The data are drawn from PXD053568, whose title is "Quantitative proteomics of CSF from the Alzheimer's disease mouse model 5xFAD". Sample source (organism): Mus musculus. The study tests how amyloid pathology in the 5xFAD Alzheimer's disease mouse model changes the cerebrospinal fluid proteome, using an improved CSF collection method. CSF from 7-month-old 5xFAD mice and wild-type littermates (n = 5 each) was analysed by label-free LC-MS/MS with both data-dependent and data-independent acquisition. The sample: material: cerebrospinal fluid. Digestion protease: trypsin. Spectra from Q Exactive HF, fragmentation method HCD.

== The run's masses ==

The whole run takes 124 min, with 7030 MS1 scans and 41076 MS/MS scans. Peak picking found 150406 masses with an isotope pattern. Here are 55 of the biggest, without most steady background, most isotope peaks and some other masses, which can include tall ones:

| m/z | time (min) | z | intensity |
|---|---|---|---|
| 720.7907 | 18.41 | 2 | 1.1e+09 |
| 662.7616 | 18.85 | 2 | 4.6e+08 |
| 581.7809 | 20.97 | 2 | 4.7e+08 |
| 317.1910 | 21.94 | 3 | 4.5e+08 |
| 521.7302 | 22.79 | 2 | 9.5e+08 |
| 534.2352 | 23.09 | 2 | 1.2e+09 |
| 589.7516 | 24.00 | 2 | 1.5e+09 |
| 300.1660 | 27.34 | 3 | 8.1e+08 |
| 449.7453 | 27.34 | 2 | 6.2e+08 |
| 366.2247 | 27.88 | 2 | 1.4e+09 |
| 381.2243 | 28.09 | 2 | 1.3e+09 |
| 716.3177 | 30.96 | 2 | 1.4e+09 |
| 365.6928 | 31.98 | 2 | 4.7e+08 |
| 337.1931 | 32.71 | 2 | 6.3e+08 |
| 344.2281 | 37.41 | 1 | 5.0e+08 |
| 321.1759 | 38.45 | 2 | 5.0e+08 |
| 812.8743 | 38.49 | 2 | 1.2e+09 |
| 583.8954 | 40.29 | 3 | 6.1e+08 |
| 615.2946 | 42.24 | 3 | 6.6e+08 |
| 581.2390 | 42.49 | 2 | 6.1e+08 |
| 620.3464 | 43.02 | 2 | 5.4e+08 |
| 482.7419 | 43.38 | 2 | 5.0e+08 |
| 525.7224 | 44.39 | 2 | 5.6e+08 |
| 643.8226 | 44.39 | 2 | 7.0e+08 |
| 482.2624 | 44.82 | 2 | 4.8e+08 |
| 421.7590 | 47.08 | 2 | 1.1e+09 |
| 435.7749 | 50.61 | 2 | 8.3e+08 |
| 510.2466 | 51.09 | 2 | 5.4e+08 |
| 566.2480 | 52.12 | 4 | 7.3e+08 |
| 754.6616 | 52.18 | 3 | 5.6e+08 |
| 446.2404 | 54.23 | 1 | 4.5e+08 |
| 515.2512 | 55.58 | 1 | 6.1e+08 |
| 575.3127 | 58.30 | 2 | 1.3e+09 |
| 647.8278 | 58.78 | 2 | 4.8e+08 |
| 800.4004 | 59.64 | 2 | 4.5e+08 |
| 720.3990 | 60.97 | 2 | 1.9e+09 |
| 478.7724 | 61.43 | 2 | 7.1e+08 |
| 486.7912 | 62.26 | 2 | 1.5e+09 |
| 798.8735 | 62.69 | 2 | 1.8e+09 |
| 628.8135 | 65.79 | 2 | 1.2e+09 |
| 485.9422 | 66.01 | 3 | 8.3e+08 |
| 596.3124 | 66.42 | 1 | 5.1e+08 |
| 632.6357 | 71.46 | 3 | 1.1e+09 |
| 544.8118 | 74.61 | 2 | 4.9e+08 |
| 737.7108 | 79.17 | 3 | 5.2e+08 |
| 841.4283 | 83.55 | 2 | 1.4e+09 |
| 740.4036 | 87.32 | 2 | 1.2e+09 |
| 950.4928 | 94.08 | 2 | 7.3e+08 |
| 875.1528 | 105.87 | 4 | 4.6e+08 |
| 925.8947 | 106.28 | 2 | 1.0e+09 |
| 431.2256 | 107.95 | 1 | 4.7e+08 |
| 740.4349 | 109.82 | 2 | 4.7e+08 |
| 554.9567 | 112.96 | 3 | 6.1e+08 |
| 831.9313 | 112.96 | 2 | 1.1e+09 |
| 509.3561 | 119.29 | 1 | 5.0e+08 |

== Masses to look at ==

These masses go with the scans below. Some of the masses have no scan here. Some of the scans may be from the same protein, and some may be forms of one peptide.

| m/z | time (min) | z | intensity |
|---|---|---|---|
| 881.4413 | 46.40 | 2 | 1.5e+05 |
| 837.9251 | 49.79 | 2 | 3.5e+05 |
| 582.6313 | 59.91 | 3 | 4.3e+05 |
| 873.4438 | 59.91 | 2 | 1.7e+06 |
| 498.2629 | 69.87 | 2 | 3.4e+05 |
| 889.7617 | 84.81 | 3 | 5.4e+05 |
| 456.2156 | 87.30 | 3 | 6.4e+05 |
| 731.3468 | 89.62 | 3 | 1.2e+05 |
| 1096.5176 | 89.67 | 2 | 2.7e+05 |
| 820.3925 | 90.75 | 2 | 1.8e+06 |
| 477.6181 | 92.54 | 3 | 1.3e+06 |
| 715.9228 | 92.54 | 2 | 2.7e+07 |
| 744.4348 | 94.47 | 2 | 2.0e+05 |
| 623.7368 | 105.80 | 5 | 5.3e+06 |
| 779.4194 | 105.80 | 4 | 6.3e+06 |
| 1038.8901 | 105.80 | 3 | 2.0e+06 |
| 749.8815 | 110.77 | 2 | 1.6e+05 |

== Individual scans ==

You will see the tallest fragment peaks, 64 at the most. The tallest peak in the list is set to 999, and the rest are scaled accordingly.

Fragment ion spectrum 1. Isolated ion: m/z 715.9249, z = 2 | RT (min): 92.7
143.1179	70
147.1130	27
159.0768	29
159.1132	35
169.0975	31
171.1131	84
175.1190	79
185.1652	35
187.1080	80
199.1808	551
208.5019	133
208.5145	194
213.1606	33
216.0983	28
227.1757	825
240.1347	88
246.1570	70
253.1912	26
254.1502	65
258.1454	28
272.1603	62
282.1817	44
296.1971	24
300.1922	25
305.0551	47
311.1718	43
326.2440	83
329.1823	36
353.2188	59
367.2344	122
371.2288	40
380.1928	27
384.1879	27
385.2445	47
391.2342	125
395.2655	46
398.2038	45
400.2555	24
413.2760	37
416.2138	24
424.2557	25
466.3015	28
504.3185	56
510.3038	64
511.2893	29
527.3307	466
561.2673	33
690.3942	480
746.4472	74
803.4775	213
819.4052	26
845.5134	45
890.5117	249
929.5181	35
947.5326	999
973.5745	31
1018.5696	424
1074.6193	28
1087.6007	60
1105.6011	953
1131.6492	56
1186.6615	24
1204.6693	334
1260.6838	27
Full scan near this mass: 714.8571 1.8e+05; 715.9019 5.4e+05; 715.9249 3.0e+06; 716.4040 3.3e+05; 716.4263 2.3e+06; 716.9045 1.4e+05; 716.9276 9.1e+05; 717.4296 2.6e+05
Identified fragments:
m/z 175.1190: y1
m/z 246.1570: y2
m/z 527.3307: y5
m/z 690.3942: y6
m/z 803.4775: y7
m/z 890.5117: y8
m/z 947.5326: y9
m/z 1018.5696: y10
m/z 1105.6011: y11
m/z 1204.6693: y12
m/z 227.1757: b2
m/z 326.2440: b3
m/z 413.2760: b4
m/z 510.3038: y5-17
m/z 929.5181: y9-18
m/z 1087.6007: y11-18
m/z 1186.6615: y12-18
m/z 395.2655: b4-18
m/z 466.3015: b5-18
m/z 199.1808: a2
m/z 159.0768: int. SA
m/z 159.1132: int. VS-28
m/z 169.0975: int. PA
m/z 185.1652: int. LV-28
m/z 187.1080: int. VS
m/z 213.1606: int. LV
m/z 216.0983: int. SAG
m/z 240.1347: int. VSA-18
m/z 258.1454: int. VSA
m/z 282.1817: int. PAI
m/z 300.1922: int. LVS
m/z 329.1823: int. AGSL
m/z 353.2188: int. PAIA
m/z 371.2288: int. LVSA
Plausible peptides:
1. LLVSAGSLYPAIAR | 0.99
From: Complement C4-B (C4b, P01029)

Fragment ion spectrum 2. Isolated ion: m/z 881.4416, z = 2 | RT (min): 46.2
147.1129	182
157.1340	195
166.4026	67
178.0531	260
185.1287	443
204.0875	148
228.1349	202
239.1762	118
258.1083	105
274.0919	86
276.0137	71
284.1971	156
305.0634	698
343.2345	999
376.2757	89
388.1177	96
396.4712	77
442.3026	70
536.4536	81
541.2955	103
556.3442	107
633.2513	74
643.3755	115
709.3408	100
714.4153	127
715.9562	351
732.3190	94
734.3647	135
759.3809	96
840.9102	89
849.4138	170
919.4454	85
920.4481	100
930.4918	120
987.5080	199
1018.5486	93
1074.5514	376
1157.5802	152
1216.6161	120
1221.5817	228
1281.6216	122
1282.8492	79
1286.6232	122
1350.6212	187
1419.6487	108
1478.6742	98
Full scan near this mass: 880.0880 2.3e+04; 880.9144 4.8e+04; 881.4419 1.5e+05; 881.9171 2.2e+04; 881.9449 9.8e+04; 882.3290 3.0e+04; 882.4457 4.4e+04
Identified fragments:
m/z 147.1129: y1
m/z 343.2345: y3
m/z 442.3026: y4
m/z 556.3442: y5
m/z 643.3755: y6
m/z 714.4153: y7
m/z 930.4918: y9
m/z 987.5080: y10
m/z 1074.5514: y11
m/z 1221.5817: y12
m/z 1350.6212: y13
m/z 1478.6742: y14
m/z 185.1287: b2
m/z 284.1971: b3
m/z 541.2955: b5
m/z 1419.6487: b14
m/z 1157.5802: y12-64
m/z 1286.6232: y13-64
m/z 157.1340: a2
m/z 228.1349: int. VQ
m/z 258.1083: int. QE
Plausible peptides:
1. ALVQEM[Oxidation]SGSEASNVPVK | 0.99
From: Complement C4-B (C4b, P01029)

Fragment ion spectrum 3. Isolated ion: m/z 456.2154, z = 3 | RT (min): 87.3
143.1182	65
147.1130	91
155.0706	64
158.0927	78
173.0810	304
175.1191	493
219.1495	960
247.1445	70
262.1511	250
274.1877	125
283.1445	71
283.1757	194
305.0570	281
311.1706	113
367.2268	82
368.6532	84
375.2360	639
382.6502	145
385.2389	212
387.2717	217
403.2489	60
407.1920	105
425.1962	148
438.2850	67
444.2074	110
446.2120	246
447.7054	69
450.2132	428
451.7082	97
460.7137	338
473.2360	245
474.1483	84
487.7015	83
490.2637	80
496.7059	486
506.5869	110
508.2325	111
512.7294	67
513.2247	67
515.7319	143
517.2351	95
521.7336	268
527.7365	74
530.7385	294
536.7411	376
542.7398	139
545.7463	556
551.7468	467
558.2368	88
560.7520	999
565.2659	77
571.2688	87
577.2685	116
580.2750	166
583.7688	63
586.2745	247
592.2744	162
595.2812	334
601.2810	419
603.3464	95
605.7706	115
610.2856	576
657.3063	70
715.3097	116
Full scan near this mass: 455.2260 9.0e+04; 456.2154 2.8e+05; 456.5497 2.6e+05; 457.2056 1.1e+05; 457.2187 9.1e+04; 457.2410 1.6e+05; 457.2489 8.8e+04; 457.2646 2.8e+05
Identified fragments: no assignments
Plausible peptides: unknown

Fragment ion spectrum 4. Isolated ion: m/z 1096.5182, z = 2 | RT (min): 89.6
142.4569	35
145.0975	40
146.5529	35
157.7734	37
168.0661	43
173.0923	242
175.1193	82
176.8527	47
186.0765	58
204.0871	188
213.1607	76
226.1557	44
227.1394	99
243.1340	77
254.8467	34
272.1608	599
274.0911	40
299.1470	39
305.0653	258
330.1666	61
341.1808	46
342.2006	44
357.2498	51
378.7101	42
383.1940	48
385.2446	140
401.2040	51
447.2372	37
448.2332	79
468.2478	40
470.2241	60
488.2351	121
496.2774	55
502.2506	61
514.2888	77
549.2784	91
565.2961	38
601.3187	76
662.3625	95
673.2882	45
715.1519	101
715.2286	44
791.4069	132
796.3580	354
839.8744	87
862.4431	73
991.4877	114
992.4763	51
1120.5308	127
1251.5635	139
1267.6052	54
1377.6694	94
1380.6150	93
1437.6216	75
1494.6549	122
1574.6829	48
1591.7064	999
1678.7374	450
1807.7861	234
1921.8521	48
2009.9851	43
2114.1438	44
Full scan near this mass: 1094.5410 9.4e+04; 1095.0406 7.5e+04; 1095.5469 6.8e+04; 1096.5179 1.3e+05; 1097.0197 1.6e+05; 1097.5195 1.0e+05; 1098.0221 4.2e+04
Identified fragments:
m/z 175.1193: y1
m/z 448.2332: y3
m/z 549.2784: y4
m/z 662.3625: y5
m/z 791.4069: y6
m/z 862.4431: y7
m/z 991.4877: y8
m/z 1120.5308: y9
m/z 1251.5635: y10
m/z 1380.6150: y11
m/z 1437.6216: y12
m/z 1494.6549: y13
m/z 1591.7064: y14
m/z 796.3580: y14^2
m/z 1678.7374: y15
m/z 839.8744: y15^2
m/z 1807.7861: y16
m/z 173.0923: b2
m/z 272.1608: b3
m/z 385.2446: b4
m/z 514.2888: b5
m/z 601.3187: b6
m/z 1574.6829: y14-17
m/z 496.2774: b5-18
m/z 145.0975: a2
m/z 357.2498: a4
m/z 213.1607: int. VI
m/z 243.1340: int. IE
m/z 330.1666: int. IES
m/z 342.2006: int. VIE
Plausible peptides:
1. TAVIESPGGEMEEAELTSWR | 0.99
From: Complement C4-B (C4b, P01029) (or a close relative)

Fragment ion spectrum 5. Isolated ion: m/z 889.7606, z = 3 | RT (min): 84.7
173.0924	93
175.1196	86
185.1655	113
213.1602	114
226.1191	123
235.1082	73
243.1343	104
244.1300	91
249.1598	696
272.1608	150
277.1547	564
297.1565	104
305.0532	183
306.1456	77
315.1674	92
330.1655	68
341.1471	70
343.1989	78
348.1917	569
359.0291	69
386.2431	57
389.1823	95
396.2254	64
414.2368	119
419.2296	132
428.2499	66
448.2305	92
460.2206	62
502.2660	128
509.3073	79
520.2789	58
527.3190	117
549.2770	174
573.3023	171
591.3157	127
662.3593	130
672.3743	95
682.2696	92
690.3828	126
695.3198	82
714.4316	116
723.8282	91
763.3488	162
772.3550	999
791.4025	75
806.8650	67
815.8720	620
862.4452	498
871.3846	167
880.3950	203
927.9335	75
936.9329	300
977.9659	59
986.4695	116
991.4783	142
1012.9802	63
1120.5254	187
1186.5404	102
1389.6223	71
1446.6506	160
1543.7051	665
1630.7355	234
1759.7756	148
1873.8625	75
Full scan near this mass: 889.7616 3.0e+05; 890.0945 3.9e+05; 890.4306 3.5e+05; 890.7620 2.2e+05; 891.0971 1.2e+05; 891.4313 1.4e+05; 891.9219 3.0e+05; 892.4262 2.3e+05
Identified fragments: no assignments
Plausible peptides: no reliable match

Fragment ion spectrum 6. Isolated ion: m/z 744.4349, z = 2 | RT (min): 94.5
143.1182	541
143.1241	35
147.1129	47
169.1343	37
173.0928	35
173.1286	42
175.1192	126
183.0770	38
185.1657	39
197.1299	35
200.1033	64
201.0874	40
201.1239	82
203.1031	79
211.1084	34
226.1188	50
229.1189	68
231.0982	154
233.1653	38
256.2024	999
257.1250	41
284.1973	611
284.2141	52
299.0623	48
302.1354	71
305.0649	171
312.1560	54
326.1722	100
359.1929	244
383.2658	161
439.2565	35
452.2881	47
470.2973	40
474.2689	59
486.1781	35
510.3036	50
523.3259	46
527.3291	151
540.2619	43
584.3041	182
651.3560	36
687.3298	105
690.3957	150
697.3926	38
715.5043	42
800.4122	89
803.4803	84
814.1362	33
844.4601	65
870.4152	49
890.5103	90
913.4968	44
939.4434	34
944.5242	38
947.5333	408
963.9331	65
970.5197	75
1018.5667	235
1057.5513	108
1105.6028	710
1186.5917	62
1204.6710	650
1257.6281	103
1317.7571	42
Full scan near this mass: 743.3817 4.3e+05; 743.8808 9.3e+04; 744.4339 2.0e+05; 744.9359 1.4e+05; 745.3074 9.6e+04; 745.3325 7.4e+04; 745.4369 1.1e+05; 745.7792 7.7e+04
Relative to scan 1, the neutral mass is about 57.02 Da heavier. Recurring here: scan 1's y5, y6, y7, y8, y9, y10, y11 and y12. Moved by the same mass: that scan's b2 to 284.1973, b3 to 383.2658, b4 to 470.2973.
Identified fragments:
m/z 175.1192: y1
m/z 527.3291: y5
m/z 690.3957: y6
m/z 803.4803: y7
m/z 890.5103: y8
m/z 947.5333: y9
m/z 474.2689: y9^2
m/z 1018.5667: y10
m/z 1105.6028: y11
m/z 1204.6710: y12
m/z 1317.7571: y13
m/z 284.1973: b2
m/z 383.2658: b3
m/z 470.2973: b4
m/z 510.3036: y5-17
m/z 452.2881: b4-18
m/z 523.3259: b5-18
m/z 143.1182: a1
m/z 256.2024: a2
m/z 173.1286: int. SL-28
m/z 201.1239: int. SL
Plausible peptides:
1. [Carbamidomethyl]-LLVSAGSLYPAIAR | 0.75
From: Complement C4-B (C4b, P01029), if the peptide is right

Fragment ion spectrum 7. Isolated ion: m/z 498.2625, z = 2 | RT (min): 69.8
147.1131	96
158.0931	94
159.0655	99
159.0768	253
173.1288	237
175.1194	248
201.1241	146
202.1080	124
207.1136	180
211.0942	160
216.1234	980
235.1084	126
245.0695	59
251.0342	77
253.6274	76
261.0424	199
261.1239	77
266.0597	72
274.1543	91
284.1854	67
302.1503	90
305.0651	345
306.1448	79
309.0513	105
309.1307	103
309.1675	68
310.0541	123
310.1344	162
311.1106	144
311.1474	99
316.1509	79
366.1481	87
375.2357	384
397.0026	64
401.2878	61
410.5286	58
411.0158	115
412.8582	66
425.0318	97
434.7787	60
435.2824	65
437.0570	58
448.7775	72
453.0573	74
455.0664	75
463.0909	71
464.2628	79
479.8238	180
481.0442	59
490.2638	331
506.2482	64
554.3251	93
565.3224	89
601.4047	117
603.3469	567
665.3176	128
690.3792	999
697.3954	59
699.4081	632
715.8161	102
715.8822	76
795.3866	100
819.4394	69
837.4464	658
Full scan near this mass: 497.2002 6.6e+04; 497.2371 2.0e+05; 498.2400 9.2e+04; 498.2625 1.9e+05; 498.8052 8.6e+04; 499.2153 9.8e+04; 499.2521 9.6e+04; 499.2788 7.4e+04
Identified fragments:
m/z 175.1194: y1
m/z 375.2357: y3
m/z 490.2638: y4
m/z 603.3469: y5
m/z 690.3792: y6
m/z 837.4464: y7
m/z 159.0768: b2
m/z 306.1448: b3
m/z 158.0931: y1-17
m/z 819.4394: y7-18
m/z 316.1509: int. SLD
Plausible peptides:
1. SAFSLDLSR | 0.99
From: Complement C4-B (C4b, P01029) (or a close relative)

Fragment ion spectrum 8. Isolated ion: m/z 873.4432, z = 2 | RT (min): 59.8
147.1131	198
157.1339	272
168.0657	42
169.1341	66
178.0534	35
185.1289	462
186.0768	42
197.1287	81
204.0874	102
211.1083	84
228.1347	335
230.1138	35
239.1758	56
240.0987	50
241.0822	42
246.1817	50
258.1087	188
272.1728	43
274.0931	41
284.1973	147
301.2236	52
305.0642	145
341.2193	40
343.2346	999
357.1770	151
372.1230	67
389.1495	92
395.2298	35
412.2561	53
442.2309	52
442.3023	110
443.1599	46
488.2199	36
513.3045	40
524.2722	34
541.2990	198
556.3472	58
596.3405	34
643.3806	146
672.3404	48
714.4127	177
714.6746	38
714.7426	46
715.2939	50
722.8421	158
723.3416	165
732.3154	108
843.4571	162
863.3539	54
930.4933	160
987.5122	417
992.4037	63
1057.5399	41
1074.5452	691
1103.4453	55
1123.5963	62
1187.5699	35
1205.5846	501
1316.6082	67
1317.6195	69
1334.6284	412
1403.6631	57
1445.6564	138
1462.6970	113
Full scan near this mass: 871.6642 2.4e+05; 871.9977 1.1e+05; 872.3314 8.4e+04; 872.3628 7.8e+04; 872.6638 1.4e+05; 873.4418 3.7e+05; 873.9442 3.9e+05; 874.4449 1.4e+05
Relative to scan 2, this peptide measures about 16.00 Da lighter. Shared peaks include that scan's y3, y4, y5, y6, y7, y9, y10 and y11. Shifted by that mass: scan 2's y12 to 1205.5846, y13 to 1334.6284, y14 to 1462.6970.
Identified fragments:
m/z 147.1131: y1
m/z 246.1817: y2
m/z 343.2346: y3
m/z 442.3023: y4
m/z 556.3472: y5
m/z 643.3806: y6
m/z 714.4127: y7
m/z 843.4571: y8
m/z 930.4933: y9
m/z 987.5122: y10
m/z 1074.5452: y11
m/z 1205.5846: y12
m/z 1334.6284: y13
m/z 1462.6970: y14
m/z 185.1289: b2
m/z 284.1973: b3
m/z 412.2561: b4
m/z 541.2990: b5
m/z 672.3404: b6
m/z 1187.5699: y12-18
m/z 1316.6082: y13-18
m/z 1445.6564: y14-17
m/z 722.8421: y14-18^2
m/z 395.2298: b4-17
m/z 524.2722: b5-17
m/z 157.1339: a2
m/z 513.3045: a5
m/z 169.1341: int. VP-28
m/z 197.1287: int. VP
m/z 228.1347: int. VQ
m/z 230.1138: int. QE-28
m/z 240.0987: int. QE-18
m/z 258.1087: int. QE
m/z 341.2193: int. LVQ
m/z 357.1770: int. VQE
m/z 389.1495: int. QEM
m/z 488.2199: int. VQEM
m/z 723.3416: y14-18^2 M+1
m/z 1317.6195: y13-18 M+1
Plausible peptides:
1. ALVQEMSGSEASNVPVK | 0.99
From: Complement C4-B (C4b, P01029)

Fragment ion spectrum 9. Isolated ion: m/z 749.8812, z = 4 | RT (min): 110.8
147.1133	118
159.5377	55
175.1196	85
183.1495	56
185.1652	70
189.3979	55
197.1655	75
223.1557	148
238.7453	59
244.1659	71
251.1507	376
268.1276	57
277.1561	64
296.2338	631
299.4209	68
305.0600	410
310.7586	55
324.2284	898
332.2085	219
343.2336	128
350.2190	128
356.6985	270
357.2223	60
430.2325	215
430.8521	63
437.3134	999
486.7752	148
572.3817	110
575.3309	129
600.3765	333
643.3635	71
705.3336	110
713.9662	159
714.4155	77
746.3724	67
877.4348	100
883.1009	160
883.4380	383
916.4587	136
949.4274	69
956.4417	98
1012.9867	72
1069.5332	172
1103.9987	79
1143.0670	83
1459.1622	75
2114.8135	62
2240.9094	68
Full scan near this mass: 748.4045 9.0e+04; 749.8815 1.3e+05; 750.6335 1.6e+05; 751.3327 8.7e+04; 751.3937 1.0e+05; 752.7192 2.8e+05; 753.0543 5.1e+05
Identified fragments:
m/z 147.1133: y1
m/z 343.2336: y3
m/z 714.4155: y7
m/z 956.4417: y18^2
m/z 1012.9867: y19^2
m/z 1069.5332: y20^2
m/z 1143.0670: y21^2
m/z 883.1009: y25^3
m/z 251.1507: b2
m/z 350.2190: b3
m/z 575.3309: b6
m/z 356.6985: b7^2
m/z 430.2325: b8^2
m/z 486.7752: b9^2
m/z 332.2085: b3-18
m/z 223.1557: a2
m/z 883.4380: y25^3 M+1
Plausible peptides:
1. HLVPGAHFLLQALVQEMSGSEASNVPVK, carrying a calcium ion in place of two protons (+37.947 Da) at an undetermined site | 0.40
From: Complement C4-B (C4b, P01029), if the peptide is right

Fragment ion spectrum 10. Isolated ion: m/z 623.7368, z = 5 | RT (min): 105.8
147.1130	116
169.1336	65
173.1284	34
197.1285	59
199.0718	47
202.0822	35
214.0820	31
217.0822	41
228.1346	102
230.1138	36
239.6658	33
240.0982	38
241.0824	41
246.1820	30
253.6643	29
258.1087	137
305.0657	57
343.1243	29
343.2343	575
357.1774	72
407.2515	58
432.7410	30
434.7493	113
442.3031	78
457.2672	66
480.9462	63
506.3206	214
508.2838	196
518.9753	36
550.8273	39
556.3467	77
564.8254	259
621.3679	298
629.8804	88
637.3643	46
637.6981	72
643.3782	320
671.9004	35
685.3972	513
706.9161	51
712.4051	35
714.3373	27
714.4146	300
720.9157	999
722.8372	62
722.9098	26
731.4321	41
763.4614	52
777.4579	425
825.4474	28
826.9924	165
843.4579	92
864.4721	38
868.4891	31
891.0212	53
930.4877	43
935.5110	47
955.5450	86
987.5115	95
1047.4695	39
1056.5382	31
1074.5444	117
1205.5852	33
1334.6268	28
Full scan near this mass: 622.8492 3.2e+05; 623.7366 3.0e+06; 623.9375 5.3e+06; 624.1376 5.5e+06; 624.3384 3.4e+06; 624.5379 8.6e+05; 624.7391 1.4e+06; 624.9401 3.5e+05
Against scan 8, this peptide measures about 1368.78 Da heavier. The peaks in common include that scan's y6, y7, y8, y9, y10, y11, y12 and y13.
Identified fragments:
m/z 147.1130: y1
m/z 246.1820: y2
m/z 343.2343: y3
m/z 442.3031: y4
m/z 556.3467: y5
m/z 643.3782: y6
m/z 714.4146: y7
m/z 843.4579: y8
m/z 930.4877: y9
m/z 987.5115: y10
m/z 1074.5444: y11
m/z 1205.5852: y12
m/z 1334.6268: y13
m/z 407.2515: b3
m/z 506.3206: b4
m/z 253.6643: b4^2
m/z 731.4321: b7
m/z 868.4891: b8
m/z 434.7493: b8^2
m/z 508.2838: b9^2
m/z 564.8254: b10^2
m/z 621.3679: b11^2
m/z 685.3972: b12^2
m/z 457.2672: b12^3
m/z 720.9157: b13^2
m/z 480.9462: b13^3
m/z 777.4579: b14^2
m/z 826.9924: b15^2
m/z 891.0212: b16^2
m/z 955.5450: b17^2
m/z 637.3643: b17^3
m/z 825.4474: y8-18
m/z 1056.5382: y11-18
m/z 722.8372: y14-18^2
m/z 712.4051: b13-17^2
m/z 169.1336: int. VP-28
m/z 197.1285: int. VP
m/z 199.0718: int. SE-18
m/z 202.0822: int. SN
m/z 217.0822: int. SE
m/z 228.1346: int. VQ
m/z 230.1138: int. QE-28
m/z 240.0982: int. QE-18
m/z 258.1087: int. QE
m/z 357.1774: int. VQE
m/z 637.6981: b17^3 M+1
Plausible peptides:
1. RHLVPGAHFLLQALVQEMSGSEASNVPVK | 0.99
From: Complement C4-B (C4b, P01029)

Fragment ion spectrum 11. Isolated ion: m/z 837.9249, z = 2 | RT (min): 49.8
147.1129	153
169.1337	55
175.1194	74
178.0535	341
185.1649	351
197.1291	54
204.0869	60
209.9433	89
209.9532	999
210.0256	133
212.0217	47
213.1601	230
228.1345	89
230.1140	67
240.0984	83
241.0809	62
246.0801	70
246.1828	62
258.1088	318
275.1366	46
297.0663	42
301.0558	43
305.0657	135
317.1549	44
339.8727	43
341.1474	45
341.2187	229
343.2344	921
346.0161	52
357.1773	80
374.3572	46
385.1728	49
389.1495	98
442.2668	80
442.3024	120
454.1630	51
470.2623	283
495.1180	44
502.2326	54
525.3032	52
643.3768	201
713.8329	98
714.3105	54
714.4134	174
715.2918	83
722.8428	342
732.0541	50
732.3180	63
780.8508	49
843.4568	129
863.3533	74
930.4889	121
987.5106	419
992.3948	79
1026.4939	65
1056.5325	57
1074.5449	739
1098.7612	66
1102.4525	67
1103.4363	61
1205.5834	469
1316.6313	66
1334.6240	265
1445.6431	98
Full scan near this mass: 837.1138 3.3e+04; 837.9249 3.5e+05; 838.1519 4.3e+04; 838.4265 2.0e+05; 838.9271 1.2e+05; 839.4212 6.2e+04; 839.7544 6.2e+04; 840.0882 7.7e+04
Compared with scan 8, the neutral mass is about 71.04 Da lighter. Recurring here: scan 8's y6, y7, y8, y9, y10, y11, y12 and y13. Shifted by that mass: that scan's b3 to 213.1601 (b2 here), b4 to 341.2187 (b3 here), b5 to 470.2623 (b4 here).
Identified fragments:
m/z 147.1129: y1
m/z 246.1828: y2
m/z 343.2344: y3
m/z 442.3024: y4
m/z 643.3768: y6
m/z 714.4134: y7
m/z 843.4568: y8
m/z 930.4889: y9
m/z 987.5106: y10
m/z 1074.5449: y11
m/z 1205.5834: y12
m/z 1334.6240: y13
m/z 213.1601: b2
m/z 341.2187: b3
m/z 470.2623: b4
m/z 1056.5325: y11-18
m/z 722.8428: y14-18^2
m/z 185.1649: a2
m/z 442.2668: a4
m/z 169.1337: int. VP-28
m/z 197.1291: int. VP
m/z 228.1345: int. VQ
m/z 230.1140: int. QE-28
m/z 240.0984: int. QE-18
m/z 258.1088: int. QE
m/z 357.1773: int. VQE
m/z 389.1495: int. QEM
Plausible peptides:
1. LVQEMSGSEASNVPVK | 0.99
From: Complement C4-B (C4b, P01029)

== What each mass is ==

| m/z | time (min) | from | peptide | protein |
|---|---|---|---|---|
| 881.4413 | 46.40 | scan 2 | ALVQEM[Oxidation]SGSEASNVPVK | C4b |
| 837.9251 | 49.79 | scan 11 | LVQEMSGSEASNVPVK | C4b |
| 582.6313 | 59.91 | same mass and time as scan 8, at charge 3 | ALVQEMSGSEASNVPVK | C4b |
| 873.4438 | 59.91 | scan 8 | ALVQEMSGSEASNVPVK | C4b |
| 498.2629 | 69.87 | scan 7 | SAFSLDLSR | C4b (or a close relative) |
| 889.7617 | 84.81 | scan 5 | unknown | - |
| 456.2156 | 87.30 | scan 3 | unknown | - |
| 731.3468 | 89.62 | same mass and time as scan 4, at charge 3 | TAVIESPGGEMEEAELTSWR | C4b (or a close relative) |
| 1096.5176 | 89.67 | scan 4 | TAVIESPGGEMEEAELTSWR | C4b (or a close relative) |
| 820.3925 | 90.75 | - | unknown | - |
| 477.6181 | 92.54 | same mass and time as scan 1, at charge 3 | LLVSAGSLYPAIAR | C4b |
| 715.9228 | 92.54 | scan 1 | LLVSAGSLYPAIAR | C4b |
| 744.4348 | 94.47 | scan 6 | [Carbamidomethyl]-LLVSAGSLYPAIAR (uncertain) | C4b, if the peptide is right |
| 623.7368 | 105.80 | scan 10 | RHLVPGAHFLLQALVQEMSGSEASNVPVK | C4b |
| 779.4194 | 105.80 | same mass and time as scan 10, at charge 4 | RHLVPGAHFLLQALVQEMSGSEASNVPVK | C4b |
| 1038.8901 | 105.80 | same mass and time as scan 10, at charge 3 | RHLVPGAHFLLQALVQEMSGSEASNVPVK | C4b |
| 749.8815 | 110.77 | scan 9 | HLVPGAHFLLQALVQEMSGSEASNVPVK with a calcium ion in place of two protons (+37.947 Da) (unlocalised) (only a guess) | C4b, if the peptide is right |

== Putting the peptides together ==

- Scans 1, 2, 4, 7, 8, 10 and 11: 6 peptides of Complement C4-B (C4b, P01029). These scans cover residues 340-359, 363-371, 374-402 and 443-456 of its 1738 residues. 2 of the peptides could also come from a close relative. Scans 6 and 9 may belong here too.